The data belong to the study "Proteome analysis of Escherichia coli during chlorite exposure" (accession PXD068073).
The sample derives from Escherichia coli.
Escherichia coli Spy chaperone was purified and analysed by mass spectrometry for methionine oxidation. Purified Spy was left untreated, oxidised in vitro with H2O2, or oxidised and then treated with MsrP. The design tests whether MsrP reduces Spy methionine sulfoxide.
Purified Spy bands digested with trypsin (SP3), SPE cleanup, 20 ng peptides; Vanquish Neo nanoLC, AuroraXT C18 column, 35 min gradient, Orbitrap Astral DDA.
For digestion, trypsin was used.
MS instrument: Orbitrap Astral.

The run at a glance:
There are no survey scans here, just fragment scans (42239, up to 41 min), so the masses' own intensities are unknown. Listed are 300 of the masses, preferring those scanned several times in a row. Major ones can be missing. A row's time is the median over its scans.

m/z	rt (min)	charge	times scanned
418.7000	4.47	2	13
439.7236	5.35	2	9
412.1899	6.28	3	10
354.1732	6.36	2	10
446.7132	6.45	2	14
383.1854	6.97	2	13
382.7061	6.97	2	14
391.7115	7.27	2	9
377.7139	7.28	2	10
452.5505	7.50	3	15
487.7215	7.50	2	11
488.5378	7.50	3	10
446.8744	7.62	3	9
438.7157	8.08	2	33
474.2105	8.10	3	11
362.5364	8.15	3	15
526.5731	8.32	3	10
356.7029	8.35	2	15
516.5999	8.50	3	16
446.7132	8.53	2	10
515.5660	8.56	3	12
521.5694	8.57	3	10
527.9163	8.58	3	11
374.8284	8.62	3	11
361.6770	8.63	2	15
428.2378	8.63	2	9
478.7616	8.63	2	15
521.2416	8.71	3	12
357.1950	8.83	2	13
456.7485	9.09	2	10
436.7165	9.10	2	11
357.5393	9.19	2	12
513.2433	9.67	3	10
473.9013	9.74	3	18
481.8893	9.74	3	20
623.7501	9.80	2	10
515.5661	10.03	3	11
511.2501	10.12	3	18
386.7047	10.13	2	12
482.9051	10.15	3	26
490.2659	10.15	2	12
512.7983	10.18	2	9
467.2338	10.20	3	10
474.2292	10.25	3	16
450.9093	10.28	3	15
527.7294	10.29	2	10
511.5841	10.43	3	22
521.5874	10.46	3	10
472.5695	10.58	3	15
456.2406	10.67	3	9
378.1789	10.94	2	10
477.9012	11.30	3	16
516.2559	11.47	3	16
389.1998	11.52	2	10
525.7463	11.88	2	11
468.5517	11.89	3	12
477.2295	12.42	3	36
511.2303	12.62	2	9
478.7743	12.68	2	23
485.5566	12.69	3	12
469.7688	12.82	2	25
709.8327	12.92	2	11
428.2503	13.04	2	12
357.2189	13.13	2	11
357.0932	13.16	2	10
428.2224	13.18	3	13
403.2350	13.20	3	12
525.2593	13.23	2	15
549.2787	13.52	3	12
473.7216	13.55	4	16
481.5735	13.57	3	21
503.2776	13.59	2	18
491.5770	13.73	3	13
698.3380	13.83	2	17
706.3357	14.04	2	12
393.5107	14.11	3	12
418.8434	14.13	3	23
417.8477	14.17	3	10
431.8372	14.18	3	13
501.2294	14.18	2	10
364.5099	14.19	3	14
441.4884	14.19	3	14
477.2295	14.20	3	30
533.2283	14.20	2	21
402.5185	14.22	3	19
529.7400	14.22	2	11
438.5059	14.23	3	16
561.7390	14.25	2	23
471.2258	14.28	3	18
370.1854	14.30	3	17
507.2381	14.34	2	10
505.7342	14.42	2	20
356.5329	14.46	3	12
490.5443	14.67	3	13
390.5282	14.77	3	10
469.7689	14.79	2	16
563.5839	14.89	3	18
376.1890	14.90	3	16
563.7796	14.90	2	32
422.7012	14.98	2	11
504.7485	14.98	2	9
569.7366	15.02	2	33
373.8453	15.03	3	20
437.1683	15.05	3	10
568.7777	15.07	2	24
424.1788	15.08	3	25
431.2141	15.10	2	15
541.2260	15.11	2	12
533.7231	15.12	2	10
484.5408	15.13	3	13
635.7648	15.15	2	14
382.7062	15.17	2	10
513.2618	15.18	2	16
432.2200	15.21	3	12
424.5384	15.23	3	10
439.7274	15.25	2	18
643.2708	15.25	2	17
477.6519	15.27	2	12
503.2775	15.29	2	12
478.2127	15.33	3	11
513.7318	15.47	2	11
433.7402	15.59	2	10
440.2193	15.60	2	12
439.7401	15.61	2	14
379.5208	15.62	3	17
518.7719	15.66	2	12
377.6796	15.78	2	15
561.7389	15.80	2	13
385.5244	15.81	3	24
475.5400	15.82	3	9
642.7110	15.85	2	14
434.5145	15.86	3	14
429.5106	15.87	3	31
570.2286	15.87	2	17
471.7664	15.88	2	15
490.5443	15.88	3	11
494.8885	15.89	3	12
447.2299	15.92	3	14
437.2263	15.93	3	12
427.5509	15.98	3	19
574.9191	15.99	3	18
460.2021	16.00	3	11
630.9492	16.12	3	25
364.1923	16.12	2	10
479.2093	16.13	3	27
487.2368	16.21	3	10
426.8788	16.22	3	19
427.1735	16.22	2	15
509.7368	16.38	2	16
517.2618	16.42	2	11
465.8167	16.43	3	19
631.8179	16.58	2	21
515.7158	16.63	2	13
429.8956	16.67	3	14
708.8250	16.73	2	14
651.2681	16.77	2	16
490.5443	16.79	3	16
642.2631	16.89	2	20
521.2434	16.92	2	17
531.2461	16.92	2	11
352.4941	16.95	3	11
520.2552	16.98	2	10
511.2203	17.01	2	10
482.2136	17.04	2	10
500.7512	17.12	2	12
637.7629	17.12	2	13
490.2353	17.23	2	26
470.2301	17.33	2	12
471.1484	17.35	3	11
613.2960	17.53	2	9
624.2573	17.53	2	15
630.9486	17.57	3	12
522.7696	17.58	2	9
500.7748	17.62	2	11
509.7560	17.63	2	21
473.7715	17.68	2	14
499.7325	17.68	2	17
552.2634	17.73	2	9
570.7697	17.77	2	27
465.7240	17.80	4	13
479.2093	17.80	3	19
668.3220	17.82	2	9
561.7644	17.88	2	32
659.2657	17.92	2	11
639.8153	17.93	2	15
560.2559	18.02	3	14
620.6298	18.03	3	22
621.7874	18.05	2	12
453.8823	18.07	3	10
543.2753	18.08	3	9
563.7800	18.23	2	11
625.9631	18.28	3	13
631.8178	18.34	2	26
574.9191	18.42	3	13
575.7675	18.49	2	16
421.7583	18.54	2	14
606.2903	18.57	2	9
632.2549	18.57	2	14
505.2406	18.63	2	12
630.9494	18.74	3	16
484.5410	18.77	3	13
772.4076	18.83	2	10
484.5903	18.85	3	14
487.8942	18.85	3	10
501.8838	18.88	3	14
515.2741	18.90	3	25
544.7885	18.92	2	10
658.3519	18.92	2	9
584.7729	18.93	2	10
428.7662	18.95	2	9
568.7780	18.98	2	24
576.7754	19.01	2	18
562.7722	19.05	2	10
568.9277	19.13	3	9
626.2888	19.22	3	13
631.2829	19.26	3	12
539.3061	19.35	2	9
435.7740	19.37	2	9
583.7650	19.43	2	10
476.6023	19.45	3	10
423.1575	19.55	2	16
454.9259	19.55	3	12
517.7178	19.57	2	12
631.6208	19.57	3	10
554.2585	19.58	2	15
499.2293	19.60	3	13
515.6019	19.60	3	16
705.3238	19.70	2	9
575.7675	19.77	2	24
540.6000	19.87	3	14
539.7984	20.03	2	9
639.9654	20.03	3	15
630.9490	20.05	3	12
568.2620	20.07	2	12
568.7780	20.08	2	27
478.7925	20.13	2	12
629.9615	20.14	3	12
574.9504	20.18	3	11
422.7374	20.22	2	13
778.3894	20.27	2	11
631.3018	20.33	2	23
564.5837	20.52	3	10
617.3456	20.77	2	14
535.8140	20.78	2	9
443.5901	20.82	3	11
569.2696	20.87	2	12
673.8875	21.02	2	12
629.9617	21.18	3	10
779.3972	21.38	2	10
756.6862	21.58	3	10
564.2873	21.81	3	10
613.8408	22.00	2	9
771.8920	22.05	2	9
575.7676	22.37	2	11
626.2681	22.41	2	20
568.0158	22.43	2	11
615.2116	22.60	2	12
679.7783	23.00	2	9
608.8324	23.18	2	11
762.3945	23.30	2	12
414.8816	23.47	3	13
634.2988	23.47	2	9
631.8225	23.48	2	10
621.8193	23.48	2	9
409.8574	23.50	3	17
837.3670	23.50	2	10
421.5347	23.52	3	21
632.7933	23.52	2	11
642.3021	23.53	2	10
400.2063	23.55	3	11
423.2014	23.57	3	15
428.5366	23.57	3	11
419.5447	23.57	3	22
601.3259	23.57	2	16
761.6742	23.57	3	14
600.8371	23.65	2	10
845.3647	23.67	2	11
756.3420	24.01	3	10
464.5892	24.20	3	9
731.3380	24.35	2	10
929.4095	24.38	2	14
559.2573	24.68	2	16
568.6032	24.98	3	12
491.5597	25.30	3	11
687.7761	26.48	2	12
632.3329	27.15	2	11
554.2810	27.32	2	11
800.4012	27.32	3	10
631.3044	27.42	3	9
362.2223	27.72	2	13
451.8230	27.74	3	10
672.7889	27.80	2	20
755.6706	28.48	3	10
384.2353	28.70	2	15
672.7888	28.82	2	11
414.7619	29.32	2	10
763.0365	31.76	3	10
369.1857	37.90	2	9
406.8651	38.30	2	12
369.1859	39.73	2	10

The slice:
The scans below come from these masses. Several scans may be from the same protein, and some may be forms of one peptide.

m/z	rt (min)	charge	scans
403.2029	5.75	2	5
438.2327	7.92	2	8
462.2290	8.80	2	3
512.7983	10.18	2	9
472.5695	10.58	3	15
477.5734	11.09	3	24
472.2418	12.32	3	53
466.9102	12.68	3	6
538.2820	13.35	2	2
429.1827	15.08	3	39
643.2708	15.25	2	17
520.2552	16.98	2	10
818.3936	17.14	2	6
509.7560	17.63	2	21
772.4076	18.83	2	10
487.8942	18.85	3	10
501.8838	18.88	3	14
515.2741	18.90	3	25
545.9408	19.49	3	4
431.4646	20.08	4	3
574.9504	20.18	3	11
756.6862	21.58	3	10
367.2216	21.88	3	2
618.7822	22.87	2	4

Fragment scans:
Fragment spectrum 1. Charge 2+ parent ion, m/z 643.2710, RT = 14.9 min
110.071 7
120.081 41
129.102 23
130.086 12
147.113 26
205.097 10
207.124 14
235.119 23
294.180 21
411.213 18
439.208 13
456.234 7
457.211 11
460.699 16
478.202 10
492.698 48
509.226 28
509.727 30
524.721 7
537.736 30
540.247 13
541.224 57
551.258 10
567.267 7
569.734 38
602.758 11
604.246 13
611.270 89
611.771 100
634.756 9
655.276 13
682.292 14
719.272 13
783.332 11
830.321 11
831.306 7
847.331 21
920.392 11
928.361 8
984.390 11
Ions assigned:
ion	m/z
y(1) +K	147.113
y(2) +F	294.180
y(3) +M(+31.99)	457.211
y(4) +M(+15.99)	604.246
y(5) +D	719.272
y(6) +Q	847.331
y(7) +H	984.390
y(7)++	492.698
y(8)++ +P	541.224
y(9)++ +G	569.734
b(2) +FG	205.097
b(4) +PH	439.208
b(5) +Q	567.267
b(6) +D	682.292
y(1)-H2O	129.102
y(1)-NH3	130.086
y(4)-CH4SO	540.247
y(5)-CH4SO	655.276
y(6)-CH4SO	783.332
y(7)-CH4SO	920.392
y(7)-CH4SO++	460.699
y(8)-CH4SO++	509.226
y(9)-CH4SO++	537.736
b(8)-CH4SO	928.361
a(4)	411.213
precursor-CH4SO++	611.270
precursor-NH3++	634.756
int. PH-CO	207.124
int. PH	235.119
int. PHQD	478.202
Imm-H	110.071
Imm-F	120.081
y(8)-CH4SO++ M+1	509.727
precursor-CH4SO++ M+1	611.771
Proposed peptide: FGPHQDM(+15.99)M(+31.99)FK (confidence 90%)
From: Periplasmic chaperone Spy (spy, P77754)

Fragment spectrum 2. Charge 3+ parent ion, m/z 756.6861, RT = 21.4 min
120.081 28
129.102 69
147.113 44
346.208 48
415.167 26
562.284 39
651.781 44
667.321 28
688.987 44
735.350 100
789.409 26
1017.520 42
Ions assigned:
ion	m/z
y(1) +K	147.113
y(3) +AQ	346.208
y(5) +TD	562.284
y(7) +NL	789.409
y(9) +DL	1017.520
b(7)++	415.167
y(1)-H2O	129.102
precursor-CH4SO+++	735.350
Imm-F	120.081
Proposed peptide: FGPHQDM(+15.99)M(+15.99)FKDLNLTDAQK (confidence 90%)
From: Periplasmic chaperone Spy (spy, P77754)

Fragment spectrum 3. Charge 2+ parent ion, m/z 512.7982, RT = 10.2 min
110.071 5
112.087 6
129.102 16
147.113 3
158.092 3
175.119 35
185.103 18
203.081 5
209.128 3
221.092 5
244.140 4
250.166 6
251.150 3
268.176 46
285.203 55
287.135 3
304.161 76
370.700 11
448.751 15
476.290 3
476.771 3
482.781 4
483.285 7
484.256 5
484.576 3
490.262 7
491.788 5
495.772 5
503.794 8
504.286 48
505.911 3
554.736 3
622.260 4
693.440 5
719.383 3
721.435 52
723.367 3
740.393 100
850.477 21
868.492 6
Ions assigned:
ion	m/z
y(1) +R	175.119
y(2) +E	304.161
y(6)	740.393
y(6)++	370.700
y(7)++ +R	448.751
b(2) +KR	285.203
b(6)	721.435
b(7) +E	850.477
y(1)-NH3	158.092
y(2)-NH3	287.135
y(6)-NH3	723.367
b(2)-NH3	268.176
a(6)	693.440
precursor-H2O++	503.794
precursor-NH3++	504.286
Imm-R-NH3	112.087
Proposed peptide: KRPPLEER (confidence 95%)
From: Periplasmic chaperone Spy (spy, P77754)

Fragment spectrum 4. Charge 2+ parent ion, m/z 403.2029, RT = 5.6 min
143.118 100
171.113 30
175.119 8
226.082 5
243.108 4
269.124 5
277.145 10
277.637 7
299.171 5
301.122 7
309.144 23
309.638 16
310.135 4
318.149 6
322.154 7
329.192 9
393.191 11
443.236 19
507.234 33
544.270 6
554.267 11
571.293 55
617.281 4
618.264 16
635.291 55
Ions assigned:
ion	m/z
y(1) +R	175.119
y(2) +M(+15.99)	322.154
y(3) +A	393.191
y(4) +N	507.234
y(5) +Q	635.291
y(5)++	318.149
b(2) +AV	171.113
b(3) +Q	299.171
y(3)-CH4SO	329.192
y(4)-CH4SO	443.236
y(5)-CH4SO	571.293
y(5)-NH3	618.264
y(5)-NH3++	309.638
a(2)	143.118
int. QN	243.108
Proposed peptide: AVQNAM(+15.99)R (confidence 99%)
From: Small ribosomal subunit protein uS3 (rpsC, P0A7V5)

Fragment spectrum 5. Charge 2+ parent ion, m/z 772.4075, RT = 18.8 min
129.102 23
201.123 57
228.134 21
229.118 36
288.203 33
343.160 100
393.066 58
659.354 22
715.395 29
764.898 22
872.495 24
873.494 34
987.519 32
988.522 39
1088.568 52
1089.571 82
Ions assigned:
ion	m/z
y(2) +IR	288.203
y(7)	872.495
y(8) +D	987.519
y(9) +T	1088.568
b(2) +DL	229.118
b(3) +N	343.160
a(2)	201.123
int. LN	228.134
y(8) M+1	988.522
Proposed peptide: DLNLTDAQKQQ(+0.98)IR (confidence 45%); alternatively DLNLTDAQKQ(+0.98)QIR (confidence 25%); alternatively DLNLTDAQ(+0.98)KQQIR (confidence 25%)
The doubt is over which residue is modified.
From: Periplasmic chaperone Spy (spy, P77754)

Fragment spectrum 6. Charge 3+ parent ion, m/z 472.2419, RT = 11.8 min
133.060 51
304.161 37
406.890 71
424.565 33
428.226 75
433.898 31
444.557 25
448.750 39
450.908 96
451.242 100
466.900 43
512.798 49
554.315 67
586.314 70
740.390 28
Against scan 3, the neutral mass is about 390.12 Da heavier. The peaks in common include that scan's y(2), y(6) and y(7)++.
Ions assigned:
ion	m/z
y(2) +ER	304.161
y(6)	740.390
y(7)++ +R	448.750
y(8)++ +K	512.798
y(9)++ +M(+15.99)	586.314
y(10)+++ +Q	433.898
y(9)-CH4SO++	554.315
precursor-CH4SO+++	450.908
precursor-CH4SO+++ M+1	451.242
Proposed peptide: DQM(+15.99)KRPPLEER (confidence 99%)
From: Periplasmic chaperone Spy (spy, P77754)

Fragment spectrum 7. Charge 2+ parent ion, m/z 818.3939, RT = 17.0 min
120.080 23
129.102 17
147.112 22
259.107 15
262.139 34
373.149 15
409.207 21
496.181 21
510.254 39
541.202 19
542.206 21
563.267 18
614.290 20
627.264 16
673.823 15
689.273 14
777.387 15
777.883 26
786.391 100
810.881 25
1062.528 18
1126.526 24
Ions assigned:
ion	m/z
y(1) +K	147.112
y(2) +D	262.139
y(3) +F	409.207
y(4) +T	510.254
b(5)	627.264
b(10)	1126.526
b(11)++ +T	614.290
y(1)-H2O	129.102
b(5)-CH4SO	563.267
b(10)-CH4SO	1062.528
precursor-CH4SO++	786.391
Imm-F	120.080
Proposed peptide: RAM(+15.99)HDIIASDTFDK (confidence 90%)
From: Periplasmic chaperone Spy (spy, P77754)

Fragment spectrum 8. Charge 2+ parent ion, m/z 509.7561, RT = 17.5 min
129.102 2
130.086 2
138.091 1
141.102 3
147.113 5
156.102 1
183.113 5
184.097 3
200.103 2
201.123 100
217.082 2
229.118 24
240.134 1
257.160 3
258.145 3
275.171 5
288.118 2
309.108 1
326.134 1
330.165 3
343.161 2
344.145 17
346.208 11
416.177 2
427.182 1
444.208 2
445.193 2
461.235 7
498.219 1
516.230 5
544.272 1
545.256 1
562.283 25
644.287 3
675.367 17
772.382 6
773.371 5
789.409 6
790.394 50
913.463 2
Relative to scan 2, the neutral mass is about 1249.54 Da lighter. Recurring here: scan 2's y(1), y(3) and y(5).
Ions assigned:
ion	m/z
y(1) +K	147.113
y(2) +Q	275.171
y(3) +A	346.208
y(4) +D	461.235
y(5) +T	562.283
y(6) +L	675.367
y(7) +N(+0.98)	790.394
b(2) +DL	229.118
b(3) +N(+0.98)	344.145
y(1)-H2O	129.102
y(1)-NH3	130.086
y(2)-H2O	257.160
y(2)-NH3	258.145
y(4)-NH3	444.208
y(5)-H2O	544.272
y(5)-NH3	545.256
y(7)-H2O	772.382
y(7)-NH3	773.371
b(3)-H2O	326.134
a(2)	201.123
int. AQ	200.103
int. TD	217.082
int. TDA	288.118
int. N(+0.98)LT	330.165
int. TDAQ	416.177
int. N(+0.98)LTD	445.193
Proposed peptide: DLN(+0.98)LTDAQK (confidence 99%)
From: Periplasmic chaperone Spy (spy, P77754)

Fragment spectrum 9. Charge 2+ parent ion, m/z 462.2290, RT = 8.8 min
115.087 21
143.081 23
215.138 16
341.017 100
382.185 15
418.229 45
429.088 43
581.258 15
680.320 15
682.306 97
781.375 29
Ions assigned:
ion	m/z
y(4)	418.229
y(5) +M(+31.99)	581.258
y(6) +T	682.306
y(7) +V	781.375
b(2) +AA	143.081
y(7)-H2O++	382.185
a(2)	115.087
Proposed peptide: AAVTM(+31.99)PSSK (confidence 90%)
From: Small ribosomal subunit protein uS8 (rpsH, P0A7W9)

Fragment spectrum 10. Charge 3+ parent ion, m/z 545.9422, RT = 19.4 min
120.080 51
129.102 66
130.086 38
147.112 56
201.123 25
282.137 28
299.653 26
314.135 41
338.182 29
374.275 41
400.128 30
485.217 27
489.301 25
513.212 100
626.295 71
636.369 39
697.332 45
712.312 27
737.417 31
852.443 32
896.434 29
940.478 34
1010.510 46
Ions assigned:
ion	m/z
y(1) +K	147.112
y(3) +KV	374.275
y(4) +D	489.301
y(5) +F	636.369
y(6) +T	737.417
y(7) +D	852.443
y(9) +AS	1010.510
b(3) +M(+15.99)HD	400.128
b(4) +I	513.212
b(5) +I	626.295
b(6) +A	697.332
y(1)-H2O	129.102
y(1)-NH3	130.086
a(4)	485.217
Imm-F	120.080
Proposed peptide: M(+15.99)HDIIASDTFDKVK (confidence 99%)
From: Periplasmic chaperone Spy (spy, P77754)

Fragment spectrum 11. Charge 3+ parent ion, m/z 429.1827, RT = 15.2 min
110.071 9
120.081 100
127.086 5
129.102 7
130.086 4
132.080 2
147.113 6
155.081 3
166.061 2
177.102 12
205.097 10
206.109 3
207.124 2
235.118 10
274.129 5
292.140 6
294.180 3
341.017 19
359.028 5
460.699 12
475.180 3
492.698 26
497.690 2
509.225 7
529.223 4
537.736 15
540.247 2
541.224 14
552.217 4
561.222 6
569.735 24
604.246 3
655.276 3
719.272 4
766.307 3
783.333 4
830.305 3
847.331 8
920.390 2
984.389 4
The same neutral mass as scan 1, in a different charge state and at about the same time. A modification may sit on another residue here, which would move the fragments between the two sites. The peaks in common include scan 1's y(2), y(4), y(5), y(6), y(7), y(7)++, y(8)++ and y(9)++.
Ions assigned:
ion	m/z
y(1) +K	147.113
y(2) +F	294.180
y(4) +M(+31.99)M(+15.99)	604.246
y(5) +D	719.272
y(6) +Q	847.331
y(7) +H	984.389
y(7)++	492.698
y(8)++ +P	541.224
y(9)++ +G	569.735
b(2) +FG	205.097
y(1)-H2O	129.102
y(1)-NH3	130.086
y(4)-CH4SO	540.247
y(5)-CH4SO	655.276
y(6)-CH4SO	783.333
y(6)-NH3	830.305
y(7)-CH4SO	920.390
y(7)-CH4SO++	460.699
y(8)-CH4SO++	509.225
y(9)-CH4SO++	537.736
a(2)	177.102
int. GP-CO	127.086
int. GP	155.081
int. PH-CO	207.124
int. PH	235.118
int. GPH	292.140
Imm-H	110.071
Imm-F	120.081
Proposed peptide: FGPHQDM(+31.99)M(+15.99)FK (confidence 90%)
From: Periplasmic chaperone Spy (spy, P77754)

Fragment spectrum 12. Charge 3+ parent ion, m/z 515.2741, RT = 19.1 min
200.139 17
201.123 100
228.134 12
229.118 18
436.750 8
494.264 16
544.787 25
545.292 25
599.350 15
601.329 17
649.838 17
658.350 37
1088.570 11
Ions assigned:
ion	m/z
y(7)++	436.750
y(8)++ +D	494.264
y(9) +T	1088.570
y(9)++	544.787
y(10)++ +L	601.329
y(11)++ +N	658.350
b(2) +DL	229.118
y(11)-NH3++	649.838
a(2)	201.123
int. LN-CO	200.139
int. LN	228.134
y(9)++ M+1	545.292
Proposed peptide: DLNLTDAQKQ(+0.98)QIR (confidence 30%); alternatively DLNLTDAQKQQ(+0.98)IR (confidence 30%); alternatively DLNLTDAQ(+0.98)KQQIR (confidence 25%)
The doubt is over which residue is modified.
From: Periplasmic chaperone Spy (spy, P77754)

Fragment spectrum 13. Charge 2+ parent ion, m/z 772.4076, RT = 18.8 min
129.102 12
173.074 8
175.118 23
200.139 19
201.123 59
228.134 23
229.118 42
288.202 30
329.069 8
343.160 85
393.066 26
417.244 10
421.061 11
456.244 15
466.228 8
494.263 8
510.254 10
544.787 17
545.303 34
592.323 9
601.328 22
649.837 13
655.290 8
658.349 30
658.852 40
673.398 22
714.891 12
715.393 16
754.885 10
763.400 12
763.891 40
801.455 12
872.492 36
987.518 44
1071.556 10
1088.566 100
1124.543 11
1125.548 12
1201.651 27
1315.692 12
Ions assigned:
ion	m/z
y(1) +R	175.118
y(2) +I	288.202
y(3) +Q(+0.98)	417.244
y(4) +Q	545.303
y(5) +K	673.398
y(6) +Q	801.455
y(7) +A	872.492
y(8) +D	987.518
y(8)++	494.263
y(9) +T	1088.566
y(9)++	544.787
y(10) +L	1201.651
y(10)++	601.328
y(11) +N	1315.692
y(11)++	658.349
y(12)++ +L	714.891
b(2) +DL	229.118
b(3) +N	343.160
b(4) +L	456.244
y(10)-H2O++	592.323
y(11)-NH3++	649.837
b(6)-NH3	655.290
a(2)	201.123
precursor-H2O++	763.400
precursor-NH3++	763.891
int. LN-CO	200.139
int. LN	228.134
y(11)++ M+1	658.852
y(12)++ M+1	715.393
Proposed peptide: DLNLTDAQKQQ(+0.98)IR (confidence 95%)
From: Periplasmic chaperone Spy (spy, P77754)

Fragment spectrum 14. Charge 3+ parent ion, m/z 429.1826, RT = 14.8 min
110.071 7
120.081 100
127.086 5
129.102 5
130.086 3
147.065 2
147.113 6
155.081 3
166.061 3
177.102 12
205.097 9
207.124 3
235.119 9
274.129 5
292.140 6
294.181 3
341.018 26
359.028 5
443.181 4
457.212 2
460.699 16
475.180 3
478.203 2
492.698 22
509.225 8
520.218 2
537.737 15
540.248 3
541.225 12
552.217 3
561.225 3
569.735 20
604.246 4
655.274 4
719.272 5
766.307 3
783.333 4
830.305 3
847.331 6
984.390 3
Same precursor as scan 11 and at about the same time. A modification may sit on another residue here, which would move the fragments between the two sites. The peaks in common include that scan's y(2), y(4), y(5), y(6), y(7), y(7)++, y(8)++ and y(9)++.
Ions assigned:
ion	m/z
y(1) +K	147.113
y(2) +F	294.181
y(3) +M(+31.99)	457.212
y(4) +M(+15.99)	604.246
y(5) +D	719.272
y(6) +Q	847.331
y(7) +H	984.390
y(7)++	492.698
y(8)++ +P	541.225
y(9)++ +G	569.735
b(2) +FG	205.097
y(1)-H2O	129.102
y(1)-NH3	130.086
y(4)-CH4SO	540.248
y(5)-CH4SO	655.274
y(6)-CH4SO	783.333
y(6)-NH3	830.305
y(7)-CH4SO++	460.699
y(8)-CH4SO++	509.225
y(9)-CH4SO++	537.737
y(9)-NH3++	561.225
a(2)	177.102
int. GP-CO	127.086
int. GP	155.081
int. PH-CO	207.124
int. PH	235.119
int. GPH	292.140
int. PHQD	478.203
Imm-H	110.071
Imm-F	120.081
Proposed peptide: FGPHQDM(+15.99)M(+31.99)FK (confidence 90%)
From: Periplasmic chaperone Spy (spy, P77754)

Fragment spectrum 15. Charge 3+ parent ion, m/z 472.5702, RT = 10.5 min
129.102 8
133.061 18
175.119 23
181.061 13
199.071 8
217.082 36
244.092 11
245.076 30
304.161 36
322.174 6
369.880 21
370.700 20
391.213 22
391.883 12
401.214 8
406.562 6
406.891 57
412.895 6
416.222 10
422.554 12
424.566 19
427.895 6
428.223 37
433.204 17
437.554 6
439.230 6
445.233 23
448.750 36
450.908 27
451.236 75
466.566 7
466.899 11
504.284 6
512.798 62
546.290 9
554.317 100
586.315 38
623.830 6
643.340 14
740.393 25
Relative to scan 6, this peptide measures about 0.98 Da heavier. Shared peaks include scan 6's y(2), y(6), y(7)++, y(8)++ and y(9)++.
Ions assigned:
ion	m/z
y(1) +R	175.119
y(2) +E	304.161
y(3) +E	433.204
y(4) +L	546.290
y(5) +P	643.340
y(5)++	322.174
y(6) +P	740.393
y(6)++	370.700
y(7)++ +R	448.750
y(8)++ +K	512.798
y(9)++ +M(+15.99)	586.315
y(9)+++	391.213
b(2) +DQ(+0.98)	245.076
y(8)-NH3++	504.284
y(9)-CH4SO++	554.317
a(2)	217.082
precursor-CH4SO+++	451.236
precursor-H2O+++	466.566
precursor-H2O+++ M+1	466.899
Proposed peptide: DQ(+0.98)M(+15.99)KRPPLEER (confidence 98%)
From: Periplasmic chaperone Spy (spy, P77754)

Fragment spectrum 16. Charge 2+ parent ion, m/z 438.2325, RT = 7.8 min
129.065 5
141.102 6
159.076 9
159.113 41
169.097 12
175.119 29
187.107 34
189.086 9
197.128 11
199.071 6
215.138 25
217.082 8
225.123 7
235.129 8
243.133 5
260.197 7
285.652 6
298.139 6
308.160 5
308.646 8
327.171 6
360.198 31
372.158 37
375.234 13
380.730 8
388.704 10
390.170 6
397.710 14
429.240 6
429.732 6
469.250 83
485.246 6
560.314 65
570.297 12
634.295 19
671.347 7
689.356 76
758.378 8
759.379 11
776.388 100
Ions assigned:
ion	m/z
y(1) +R	175.119
y(3) +TV	375.234
y(5) +GQ	560.314
y(6) +E	689.356
y(7) +S	776.388
b(2) +VS	187.107
y(6)-H2O	671.347
y(7)-H2O	758.378
b(2)-H2O	169.097
b(3)-H2O	298.139
a(2)	159.113
int. SE-CO	189.086
int. SE-H2O	199.071
int. SE	217.082
Proposed peptide: VSEGQTVR (confidence 99%)
From: Large ribosomal subunit protein bL21 (rplU, P0AG49)

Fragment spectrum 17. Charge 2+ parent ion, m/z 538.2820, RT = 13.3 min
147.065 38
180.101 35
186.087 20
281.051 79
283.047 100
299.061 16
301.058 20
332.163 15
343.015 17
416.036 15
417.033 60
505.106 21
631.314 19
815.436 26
Ions assigned:
ion	m/z
y(5)	631.314
y(7) +AI	815.436
b(3) +LM(+15.99)A	332.163
Proposed peptide: LM(+15.99)AIQEQAR (confidence 90%)
From: Exu regulon transcriptional regulator (exuR, P0ACL3)

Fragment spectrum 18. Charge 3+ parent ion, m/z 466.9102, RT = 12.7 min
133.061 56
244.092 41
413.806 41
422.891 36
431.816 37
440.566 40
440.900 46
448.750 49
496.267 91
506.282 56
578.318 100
Ions assigned:
ion	m/z
y(7)++	448.750
y(9)++ +MK	578.318
b(2) +DQ	244.092
Proposed peptide: DQMKRPPLEER (confidence 60%)
From: Periplasmic chaperone Spy (spy, P77754), if the peptide is right

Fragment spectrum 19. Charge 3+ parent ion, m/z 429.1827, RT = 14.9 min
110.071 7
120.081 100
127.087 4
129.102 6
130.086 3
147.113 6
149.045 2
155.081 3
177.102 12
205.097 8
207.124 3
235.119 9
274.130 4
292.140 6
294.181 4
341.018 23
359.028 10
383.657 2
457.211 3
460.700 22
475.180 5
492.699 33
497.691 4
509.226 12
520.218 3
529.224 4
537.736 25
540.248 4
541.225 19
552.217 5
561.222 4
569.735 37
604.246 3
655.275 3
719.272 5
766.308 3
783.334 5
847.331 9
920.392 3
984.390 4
Same precursor as scan 11 and at about the same time. A modification may sit on another residue here, which would move the fragments between the two sites. Recurring here: scan 11's y(2), y(4), y(5), y(6), y(7), y(7)++, y(8)++ and y(9)++.
Ions assigned:
ion	m/z
y(1) +K	147.113
y(2) +F	294.181
y(3) +M(+31.99)	457.211
y(4) +M(+15.99)	604.246
y(5) +D	719.272
y(6) +Q	847.331
y(7) +H	984.390
y(7)++	492.699
y(8)++ +P	541.225
y(9)++ +G	569.735
b(2) +FG	205.097
y(1)-H2O	129.102
y(1)-NH3	130.086
y(4)-CH4SO	540.248
y(5)-CH4SO	655.275
y(6)-CH4SO	783.334
y(7)-CH4SO	920.392
y(7)-CH4SO++	460.700
y(8)-CH4SO++	509.226
y(9)-CH4SO++	537.736
a(2)	177.102
int. GP-CO	127.087
int. GP	155.081
int. PH-CO	207.124
int. PH	235.119
int. GPH	292.140
Imm-H	110.071
Imm-F	120.081
Proposed peptide: FGPHQDM(+15.99)M(+31.99)FK (confidence 90%)
From: Periplasmic chaperone Spy (spy, P77754)

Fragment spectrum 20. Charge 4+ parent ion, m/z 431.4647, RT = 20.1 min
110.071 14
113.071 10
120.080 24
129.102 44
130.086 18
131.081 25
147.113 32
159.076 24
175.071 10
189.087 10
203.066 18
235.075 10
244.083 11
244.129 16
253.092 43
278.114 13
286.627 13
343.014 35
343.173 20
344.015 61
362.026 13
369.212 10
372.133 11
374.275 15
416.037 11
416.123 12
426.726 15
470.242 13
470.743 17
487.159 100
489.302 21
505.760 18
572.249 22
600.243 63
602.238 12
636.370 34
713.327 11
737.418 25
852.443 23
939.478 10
Compared with scan 10, the neutral mass is about 87.02 Da heavier. Recurring here: scan 10's y(1), y(3), y(4), y(5), y(6) and y(7). Shifted by that mass: scan 10's b(3) to 487.159 (b(4) here), b(4) to 600.243 (b(5) here), b(5) to 713.327 (b(6) here).
Ions assigned:
ion	m/z
y(1) +K	147.113
y(3) +KV	374.275
y(4) +D	489.302
y(5) +F	636.370
y(6) +T	737.418
y(6)++	369.212
y(7) +D	852.443
y(7)++	426.726
y(8) +S	939.478
y(8)++	470.242
y(9)++ +A	505.760
b(2) +AM(+31.99)	235.075
b(3) +H	372.133
b(4) +D	487.159
b(4)++	244.083
b(5) +I	600.243
b(6) +I	713.327
y(1)-H2O	129.102
y(1)-NH3	130.086
a(5)	572.249
int. AS-CO	131.081
int. AS	159.076
int. SD-CO	175.071
int. SD	203.066
int. DK	244.129
int. HD	253.092
int. M(+31.99)HD	416.123
Imm-H	110.071
Imm-F	120.080
Proposed peptide: AM(+31.99)HDIIASDTFDKVK (confidence 90%)
From: Periplasmic chaperone Spy (spy, P77754)

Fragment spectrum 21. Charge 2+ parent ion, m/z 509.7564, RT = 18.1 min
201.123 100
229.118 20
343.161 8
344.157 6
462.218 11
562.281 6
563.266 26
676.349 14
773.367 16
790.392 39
Against scan 13, this peptide measures about 525.30 Da lighter. Recurring here: that scan's b(2) and b(3). Moved by the same mass: that scan's y(8) to 462.218 (y(4) here), y(9) to 563.266 (y(5) here), y(10) to 676.349 (y(6) here), y(11) to 790.392 (y(7) here).
Ions assigned:
ion	m/z
y(4)	462.218
y(5) +T	563.266
y(6) +L	676.349
y(7) +N	790.392
b(2) +DL	229.118
b(3) +N	343.161
y(7)-NH3	773.367
a(2)	201.123
Proposed peptide: DLNLTDAQ(+0.98)K (confidence 95%)
From: Periplasmic chaperone Spy (spy, P77754)

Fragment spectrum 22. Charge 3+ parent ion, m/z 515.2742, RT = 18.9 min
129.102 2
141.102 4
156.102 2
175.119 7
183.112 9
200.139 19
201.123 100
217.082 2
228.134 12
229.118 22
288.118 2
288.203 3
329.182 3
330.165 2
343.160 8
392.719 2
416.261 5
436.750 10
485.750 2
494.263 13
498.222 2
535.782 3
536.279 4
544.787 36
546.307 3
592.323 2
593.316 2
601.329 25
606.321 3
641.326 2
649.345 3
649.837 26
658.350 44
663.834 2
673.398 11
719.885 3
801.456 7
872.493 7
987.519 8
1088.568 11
The same neutral mass as scan 13, in a different charge state and at about the same time. A modification may sit on another residue here, which would move the fragments between the two sites. The peaks in common include that scan's y(6), y(7), y(8), y(8)++, y(9), y(9)++, y(10)++ and y(11)++.
Ions assigned:
ion	m/z
y(1) +R	175.119
y(2) +I	288.203
y(3) +Q	416.261
y(5) +KQ(+0.98)	673.398
y(6) +Q	801.456
y(7) +A	872.493
y(7)++	436.750
y(8) +D	987.519
y(8)++	494.263
y(9) +T	1088.568
y(9)++	544.787
y(10)++ +L	601.329
y(11)++ +N	658.350
b(2) +DL	229.118
b(3) +N	343.160
y(6)-NH3++	392.719
y(8)-NH3++	485.750
y(9)-H2O++	535.782
y(9)-NH3++	536.279
y(10)-H2O++	592.323
y(11)-H2O++	649.345
y(11)-NH3++	649.837
a(2)	201.123
int. LN-CO	200.139
int. TD	217.082
int. LN	228.134
int. TDA	288.118
int. NLT	329.182
int. LTD	330.165
Proposed peptide: DLNLTDAQKQ(+0.98)QIR (confidence 95%)
From: Periplasmic chaperone Spy (spy, P77754)

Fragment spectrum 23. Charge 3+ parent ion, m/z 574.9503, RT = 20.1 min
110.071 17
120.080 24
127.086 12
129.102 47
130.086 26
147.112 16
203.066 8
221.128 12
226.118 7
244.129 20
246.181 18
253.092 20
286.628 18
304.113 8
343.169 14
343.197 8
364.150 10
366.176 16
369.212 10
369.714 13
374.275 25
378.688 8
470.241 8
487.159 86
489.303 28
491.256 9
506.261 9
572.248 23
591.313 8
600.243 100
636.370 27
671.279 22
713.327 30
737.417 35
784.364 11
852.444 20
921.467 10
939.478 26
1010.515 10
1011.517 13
The same neutral mass as scan 20, in a different charge state and at about the same time. The peaks in common include scan 20's y(3), y(4), y(5), y(6), y(6)++, y(7), y(8) and y(8)++.
Ions assigned:
ion	m/z
y(1) +K	147.112
y(2) +V	246.181
y(3) +K	374.275
y(4) +D	489.303
y(5) +F	636.370
y(6) +T	737.417
y(6)++	369.212
y(7) +D	852.444
y(8) +S	939.478
y(8)++	470.241
y(9) +A	1010.515
b(4)	487.159
b(5) +I	600.243
b(6) +I	713.327
b(7) +A	784.364
y(1)-H2O	129.102
y(1)-NH3	130.086
y(8)-H2O	921.467
a(5)	572.248
int. SD	203.066
int. DK	244.129
int. HD	253.092
int. SDT	304.113
int. DKV	343.197
int. DTF	364.150
int. HDI	366.176
Imm-H	110.071
Imm-F	120.080
Proposed peptide: AM(+31.99)HDIIASDTFDKVK (confidence 85%)
From: Periplasmic chaperone Spy (spy, P77754)

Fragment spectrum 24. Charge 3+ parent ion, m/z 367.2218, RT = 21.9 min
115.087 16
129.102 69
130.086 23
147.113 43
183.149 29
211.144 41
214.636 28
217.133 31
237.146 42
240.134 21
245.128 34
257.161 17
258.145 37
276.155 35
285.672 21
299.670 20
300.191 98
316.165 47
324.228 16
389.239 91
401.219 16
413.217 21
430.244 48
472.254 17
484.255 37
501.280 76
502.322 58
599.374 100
Ions assigned:
ion	m/z
y(1) +K	147.113
y(2) +E	276.155
y(3) +L	389.239
y(4) +L	502.322
y(5) +P	599.374
y(5)++	300.191
b(4)	430.244
b(5) +A	501.280
b(6)++ +P	299.670
y(1)-H2O	129.102
y(1)-NH3	130.086
y(2)-H2O	258.145
b(4)-NH3	413.217
b(5)-NH3	484.255
int. PL-CO	183.149
int. PL	211.144
int. PF-CO	217.133
int. PF	245.128
int. PFA	316.165
int. PLL	324.228
Proposed peptide: GKPFAPLLEK (confidence 99%)
From: Large ribosomal subunit protein uL2 (rplB, P60424)

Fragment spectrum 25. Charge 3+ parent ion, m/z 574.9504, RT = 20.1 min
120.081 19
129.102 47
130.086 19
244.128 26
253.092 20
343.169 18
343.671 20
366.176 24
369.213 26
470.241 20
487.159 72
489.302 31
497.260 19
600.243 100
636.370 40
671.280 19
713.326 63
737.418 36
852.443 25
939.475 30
The same precursor as scan 23 and at about the same time. Shared peaks include that scan's b(6), y(4), y(5), y(6), y(6)++, y(7), y(8) and y(8)++.
Ions assigned:
ion	m/z
y(4)	489.302
y(5) +F	636.370
y(6) +T	737.418
y(6)++	369.213
y(7) +D	852.443
y(8) +S	939.475
y(8)++	470.241
b(4)	487.159
b(5) +I	600.243
b(6) +I	713.326
y(1)-H2O	129.102
y(1)-NH3	130.086
int. DK	244.128
int. HD	253.092
int. HDI	366.176
Imm-F	120.081
Proposed peptide: AM(+31.99)HDIIASDTFDKVK (confidence 85%)
From: Periplasmic chaperone Spy (spy, P77754)

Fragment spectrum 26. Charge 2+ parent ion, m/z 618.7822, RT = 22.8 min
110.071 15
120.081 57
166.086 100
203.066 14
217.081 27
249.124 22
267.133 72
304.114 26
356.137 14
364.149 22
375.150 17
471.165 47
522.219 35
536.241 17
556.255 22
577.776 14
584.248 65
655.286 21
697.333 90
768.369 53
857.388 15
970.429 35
Ions assigned:
ion	m/z
y(1) +F	166.086
y(2) +T	267.133
b(3) +AM(+15.99)H	356.137
b(4) +D	471.165
b(5) +I	584.248
b(6) +I	697.333
b(7) +A	768.369
b(9) +SD	970.429
b(10)++ +T	536.241
y(2)-H2O	249.124
y(3)-H2O	364.149
y(5)-H2O	522.219
a(5)	556.255
int. SD	203.066
int. DT	217.081
int. SDT	304.114
int. ASDT	375.150
Imm-H	110.071
Imm-F	120.081
Proposed peptide: AM(+15.99)HDIIASDTF (confidence 98%)
From: Periplasmic chaperone Spy (spy, P77754)

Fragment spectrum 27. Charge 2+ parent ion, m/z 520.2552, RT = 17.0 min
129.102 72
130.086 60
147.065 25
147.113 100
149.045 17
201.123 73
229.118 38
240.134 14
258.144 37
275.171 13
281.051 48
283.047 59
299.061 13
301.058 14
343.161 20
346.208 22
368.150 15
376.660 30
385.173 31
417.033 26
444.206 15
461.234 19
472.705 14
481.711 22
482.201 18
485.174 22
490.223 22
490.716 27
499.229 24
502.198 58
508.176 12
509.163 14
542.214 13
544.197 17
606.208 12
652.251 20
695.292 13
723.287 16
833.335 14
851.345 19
Against scan 8, the neutral mass is about 21.00 Da heavier. Recurring here: scan 8's b(2), y(1), y(2) and y(3).
Ions assigned:
ion	m/z
y(1) +K	147.113
y(2) +Q	275.171
y(3) +A	346.208
b(2) +DL	229.118
b(3) +N	343.161
y(1)-H2O	129.102
y(1)-NH3	130.086
y(2)-NH3	258.144
a(2)	201.123
Proposed peptide: DLNLTDAQK plus a sodium ion in place of a proton (+21.982 Da), site not determined (confidence 90%)
From: Periplasmic chaperone Spy (spy, P77754)

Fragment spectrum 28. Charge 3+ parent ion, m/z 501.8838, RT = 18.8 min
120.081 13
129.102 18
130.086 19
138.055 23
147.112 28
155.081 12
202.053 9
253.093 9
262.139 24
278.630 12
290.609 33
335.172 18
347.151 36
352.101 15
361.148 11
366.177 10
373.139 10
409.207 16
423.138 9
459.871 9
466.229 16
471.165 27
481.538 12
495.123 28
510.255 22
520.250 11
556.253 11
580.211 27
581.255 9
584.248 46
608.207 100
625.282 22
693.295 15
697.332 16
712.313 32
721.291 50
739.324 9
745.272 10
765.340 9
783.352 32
Relative to scan 7, the neutral mass is about 132.14 Da lighter. Shared peaks include that scan's y(1), y(2), y(3) and y(4). Moved by the same mass: that scan's b(5) to 495.123 (b(4) here).
Ions assigned:
ion	m/z
y(1) +K	147.112
y(2) +D	262.139
y(3) +F	409.207
y(4) +T	510.255
y(5) +D	625.282
y(6) +S	712.313
y(7) +A	783.352
b(4)	495.123
b(5) +I	608.207
b(6) +I	721.291
b(6)++	361.148
y(1)-H2O	129.102
y(1)-NH3	130.086
y(7)-H2O	765.340
b(2)-CH4SO	155.081
a(5)	580.211
a(6)	693.295
Imm-F	120.081
Proposed peptide: AM(+15.99)HDIIASDTFDK + an aluminium ion in place of three protons (+23.958 Da) (site open) (confidence 90%)
From: Periplasmic chaperone Spy (spy, P77754)

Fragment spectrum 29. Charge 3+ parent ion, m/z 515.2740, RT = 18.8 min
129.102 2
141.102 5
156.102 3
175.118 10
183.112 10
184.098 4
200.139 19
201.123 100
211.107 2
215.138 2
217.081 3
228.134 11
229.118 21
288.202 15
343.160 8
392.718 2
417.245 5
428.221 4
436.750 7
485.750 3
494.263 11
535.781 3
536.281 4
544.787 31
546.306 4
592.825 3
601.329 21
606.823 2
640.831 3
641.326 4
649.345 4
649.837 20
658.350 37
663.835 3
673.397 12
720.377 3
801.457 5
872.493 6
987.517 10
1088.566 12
Same neutral mass as scan 13, in a different charge state and at about the same time. Recurring here: that scan's y(6), y(7), y(8), y(8)++, y(9), y(9)++, y(10)++ and y(11)++.
Ions assigned:
ion	m/z
y(1) +R	175.118
y(2) +I	288.202
y(3) +Q(+0.98)	417.245
y(5) +KQ	673.397
y(6) +Q	801.457
y(7) +A	872.493
y(7)++	436.750
y(8) +D	987.517
y(8)++	494.263
y(9) +T	1088.566
y(9)++	544.787
y(10)++ +L	601.329
y(11)++ +N	658.350
b(2) +DL	229.118
b(3) +N	343.160
y(6)-NH3++	392.718
y(8)-NH3++	485.750
y(9)-H2O++	535.781
y(11)-H2O++	649.345
y(11)-NH3++	649.837
b(2)-H2O	211.107
a(2)	201.123
int. LN-CO	200.139
int. LT	215.138
int. TD	217.081
int. LN	228.134
Proposed peptide: DLNLTDAQKQQ(+0.98)IR (confidence 95%)
From: Periplasmic chaperone Spy (spy, P77754)

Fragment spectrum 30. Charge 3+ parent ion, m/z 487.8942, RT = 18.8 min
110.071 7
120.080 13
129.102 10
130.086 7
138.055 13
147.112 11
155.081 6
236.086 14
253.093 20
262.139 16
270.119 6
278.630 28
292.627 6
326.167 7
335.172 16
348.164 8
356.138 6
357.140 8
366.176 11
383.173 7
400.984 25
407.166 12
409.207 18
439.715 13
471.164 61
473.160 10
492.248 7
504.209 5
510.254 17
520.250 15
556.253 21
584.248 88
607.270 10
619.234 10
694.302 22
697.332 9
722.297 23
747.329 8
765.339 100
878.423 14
Compared with scan 28, this peptide measures about 41.97 Da lighter. The peaks in common include scan 28's y(1), y(2), y(3) and y(4).
Ions assigned:
ion	m/z
y(1) +K	147.112
y(2) +D	262.139
y(3) +F	409.207
y(4) +T	510.254
y(5) +D(-18.01)	607.270
y(6) +S	694.302
y(7) +A	765.339
y(7)++	383.173
y(8) +I	878.423
y(8)++	439.715
b(3) +AM(+15.99)H	356.138
b(4) +D	471.164
b(4)++	236.086
b(5) +I	584.248
b(5)++	292.627
b(6) +I	697.332
y(1)-H2O	129.102
y(1)-NH3	130.086
y(4)-H2O	492.248
y(7)-H2O	747.329
b(2)-CH4SO	155.081
b(4)-CH4SO	407.166
b(5)-CH4SO	520.250
a(5)	556.253
int. HD	253.093
int. ASD(-18.01)T	357.140
int. HDI	366.176
Imm-H	110.071
Imm-F	120.080
Proposed peptide: AM(+15.99)HDIIASD(-18.01)TFDK (confidence 55%); alternatively AM(+15.99)HDIIAS(-18.01)DTFDK (confidence 15%); alternatively AM(+15.99)HDIIASDT(-18.01)FDK (confidence 15%)
The doubt is over which residue is modified.
From: Periplasmic chaperone Spy (spy, P77754)

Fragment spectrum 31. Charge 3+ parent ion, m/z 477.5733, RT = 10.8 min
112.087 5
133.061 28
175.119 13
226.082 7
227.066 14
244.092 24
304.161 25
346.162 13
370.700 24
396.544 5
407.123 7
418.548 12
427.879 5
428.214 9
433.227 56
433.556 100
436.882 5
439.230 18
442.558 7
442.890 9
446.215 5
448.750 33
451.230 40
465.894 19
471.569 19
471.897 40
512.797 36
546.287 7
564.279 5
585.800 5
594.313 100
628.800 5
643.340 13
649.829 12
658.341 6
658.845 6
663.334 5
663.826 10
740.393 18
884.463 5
Against scan 6, this peptide measures about 15.99 Da heavier. The peaks in common include that scan's y(2), y(6), y(7)++ and y(8)++. Shifted by that mass, divided by the ion's charge: that scan's y(9)++ to 594.313, y(10)+++ to 439.230.
Ions assigned:
ion	m/z
y(1) +R	175.119
y(2) +E	304.161
y(4) +LE	546.287
y(5) +P	643.340
y(6) +P	740.393
y(6)++	370.700
y(7)++ +R	448.750
y(8)++ +K	512.797
y(9)++ +M(+31.99)	594.313
y(9)+++	396.544
y(10)++ +Q	658.341
y(10)+++	439.230
b(2) +DQ	244.092
b(3) +M(+31.99)	407.123
b(5)++ +KR	346.162
b(9)++	564.279
b(10)++ +E	628.800
y(9)-NH3++	585.800
y(10)-NH3++	649.829
b(2)-H2O	226.082
b(2)-NH3	227.066
precursor-H2O+++	471.569
precursor-NH3+++	471.897
Imm-R-NH3	112.087
y(10)++ M+1	658.845
Proposed peptide: DQM(+31.99)KRPPLEER (confidence 90%)
From: Periplasmic chaperone Spy (spy, P77754)

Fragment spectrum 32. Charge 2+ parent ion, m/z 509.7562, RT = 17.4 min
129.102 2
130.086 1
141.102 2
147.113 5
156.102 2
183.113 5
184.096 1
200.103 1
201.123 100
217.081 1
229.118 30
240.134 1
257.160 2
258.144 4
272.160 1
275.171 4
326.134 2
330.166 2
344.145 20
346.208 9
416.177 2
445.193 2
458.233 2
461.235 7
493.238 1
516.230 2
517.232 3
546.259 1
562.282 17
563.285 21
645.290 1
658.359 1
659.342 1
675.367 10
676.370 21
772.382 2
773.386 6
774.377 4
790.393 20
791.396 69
The same precursor as scan 8 and at about the same time. Recurring here: that scan's b(3), y(1), y(2), y(3), y(4), y(5), y(6) and y(7).
Ions assigned:
ion	m/z
y(1) +K	147.113
y(2) +Q	275.171
y(3) +A	346.208
y(4) +D	461.235
y(5) +T	562.282
y(6) +L	675.367
y(7) +N(+0.98)	790.393
b(2) +DL	229.118
b(3) +N(+0.98)	344.145
y(1)-H2O	129.102
y(1)-NH3	130.086
y(2)-H2O	257.160
y(2)-NH3	258.144
y(7)-H2O	772.382
b(3)-H2O	326.134
a(2)	201.123
int. AQ	200.103
int. TD	217.081
int. N(+0.98)LT	330.166
int. TDAQ	416.177
int. N(+0.98)LTD	445.193
Proposed peptide: DLN(+0.98)LTDAQK (confidence 99%)
From: Periplasmic chaperone Spy (spy, P77754)

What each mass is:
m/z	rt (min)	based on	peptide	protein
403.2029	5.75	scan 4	AVQNAM(+15.99)R	rpsC
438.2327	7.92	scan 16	VSEGQTVR	rplU
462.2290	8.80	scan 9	AAVTM(+31.99)PSSK	rpsH
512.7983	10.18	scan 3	KRPPLEER	spy
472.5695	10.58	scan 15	DQ(+0.98)M(+15.99)KRPPLEER	spy
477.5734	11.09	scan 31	DQM(+31.99)KRPPLEER	spy
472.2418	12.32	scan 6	DQM(+15.99)KRPPLEER	spy
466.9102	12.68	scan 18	DQMKRPPLEER (uncertain)	spy, if the peptide is right
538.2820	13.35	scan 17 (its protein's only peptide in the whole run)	LM(+15.99)AIQEQAR	exuR (rests on one peptide)
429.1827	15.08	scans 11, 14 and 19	FGPHQDM(+15.99)M(+31.99)FK	spy
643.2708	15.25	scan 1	FGPHQDM(+15.99)M(+31.99)FK	spy
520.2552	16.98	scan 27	DLNLTDAQK plus a sodium ion in place of a proton (+21.982 Da), site not determined	spy
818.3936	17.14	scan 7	RAM(+15.99)HDIIASDTFDK	spy
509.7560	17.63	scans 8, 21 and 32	DLN(+0.98)LTDAQK	spy
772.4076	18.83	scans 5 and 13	DLNLTDAQKQQ(+0.98)IR	spy
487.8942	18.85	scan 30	AM(+15.99)HDIIASD(-18.01)TFDK (site uncertain)	spy
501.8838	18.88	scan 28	AM(+15.99)HDIIASDTFDK + an aluminium ion in place of three protons (+23.958 Da) (site open)	spy
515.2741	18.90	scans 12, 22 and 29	DLNLTDAQKQQ(+0.98)IR	spy
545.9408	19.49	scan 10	M(+15.99)HDIIASDTFDKVK	spy
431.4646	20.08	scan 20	AM(+31.99)HDIIASDTFDKVK	spy
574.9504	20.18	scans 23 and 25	AM(+31.99)HDIIASDTFDKVK	spy
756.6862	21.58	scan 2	FGPHQDM(+15.99)M(+15.99)FKDLNLTDAQK	spy
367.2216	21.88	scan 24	GKPFAPLLEK	rplB
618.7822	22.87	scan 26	AM(+15.99)HDIIASDTF	spy

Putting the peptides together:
- Scans 1, 2, 3, 5, 6, 7, 8, 10, 11, 12, 13, 14, 15, 19, 20, 21, 22, 23, 25, 26, 27, 28, 29, 30, 31 and 32: 11 peptides of Periplasmic chaperone Spy (spy, P77754). These scans cover residues 44-66 and 74-100 of its 161 residues. Scan 18 may belong here too.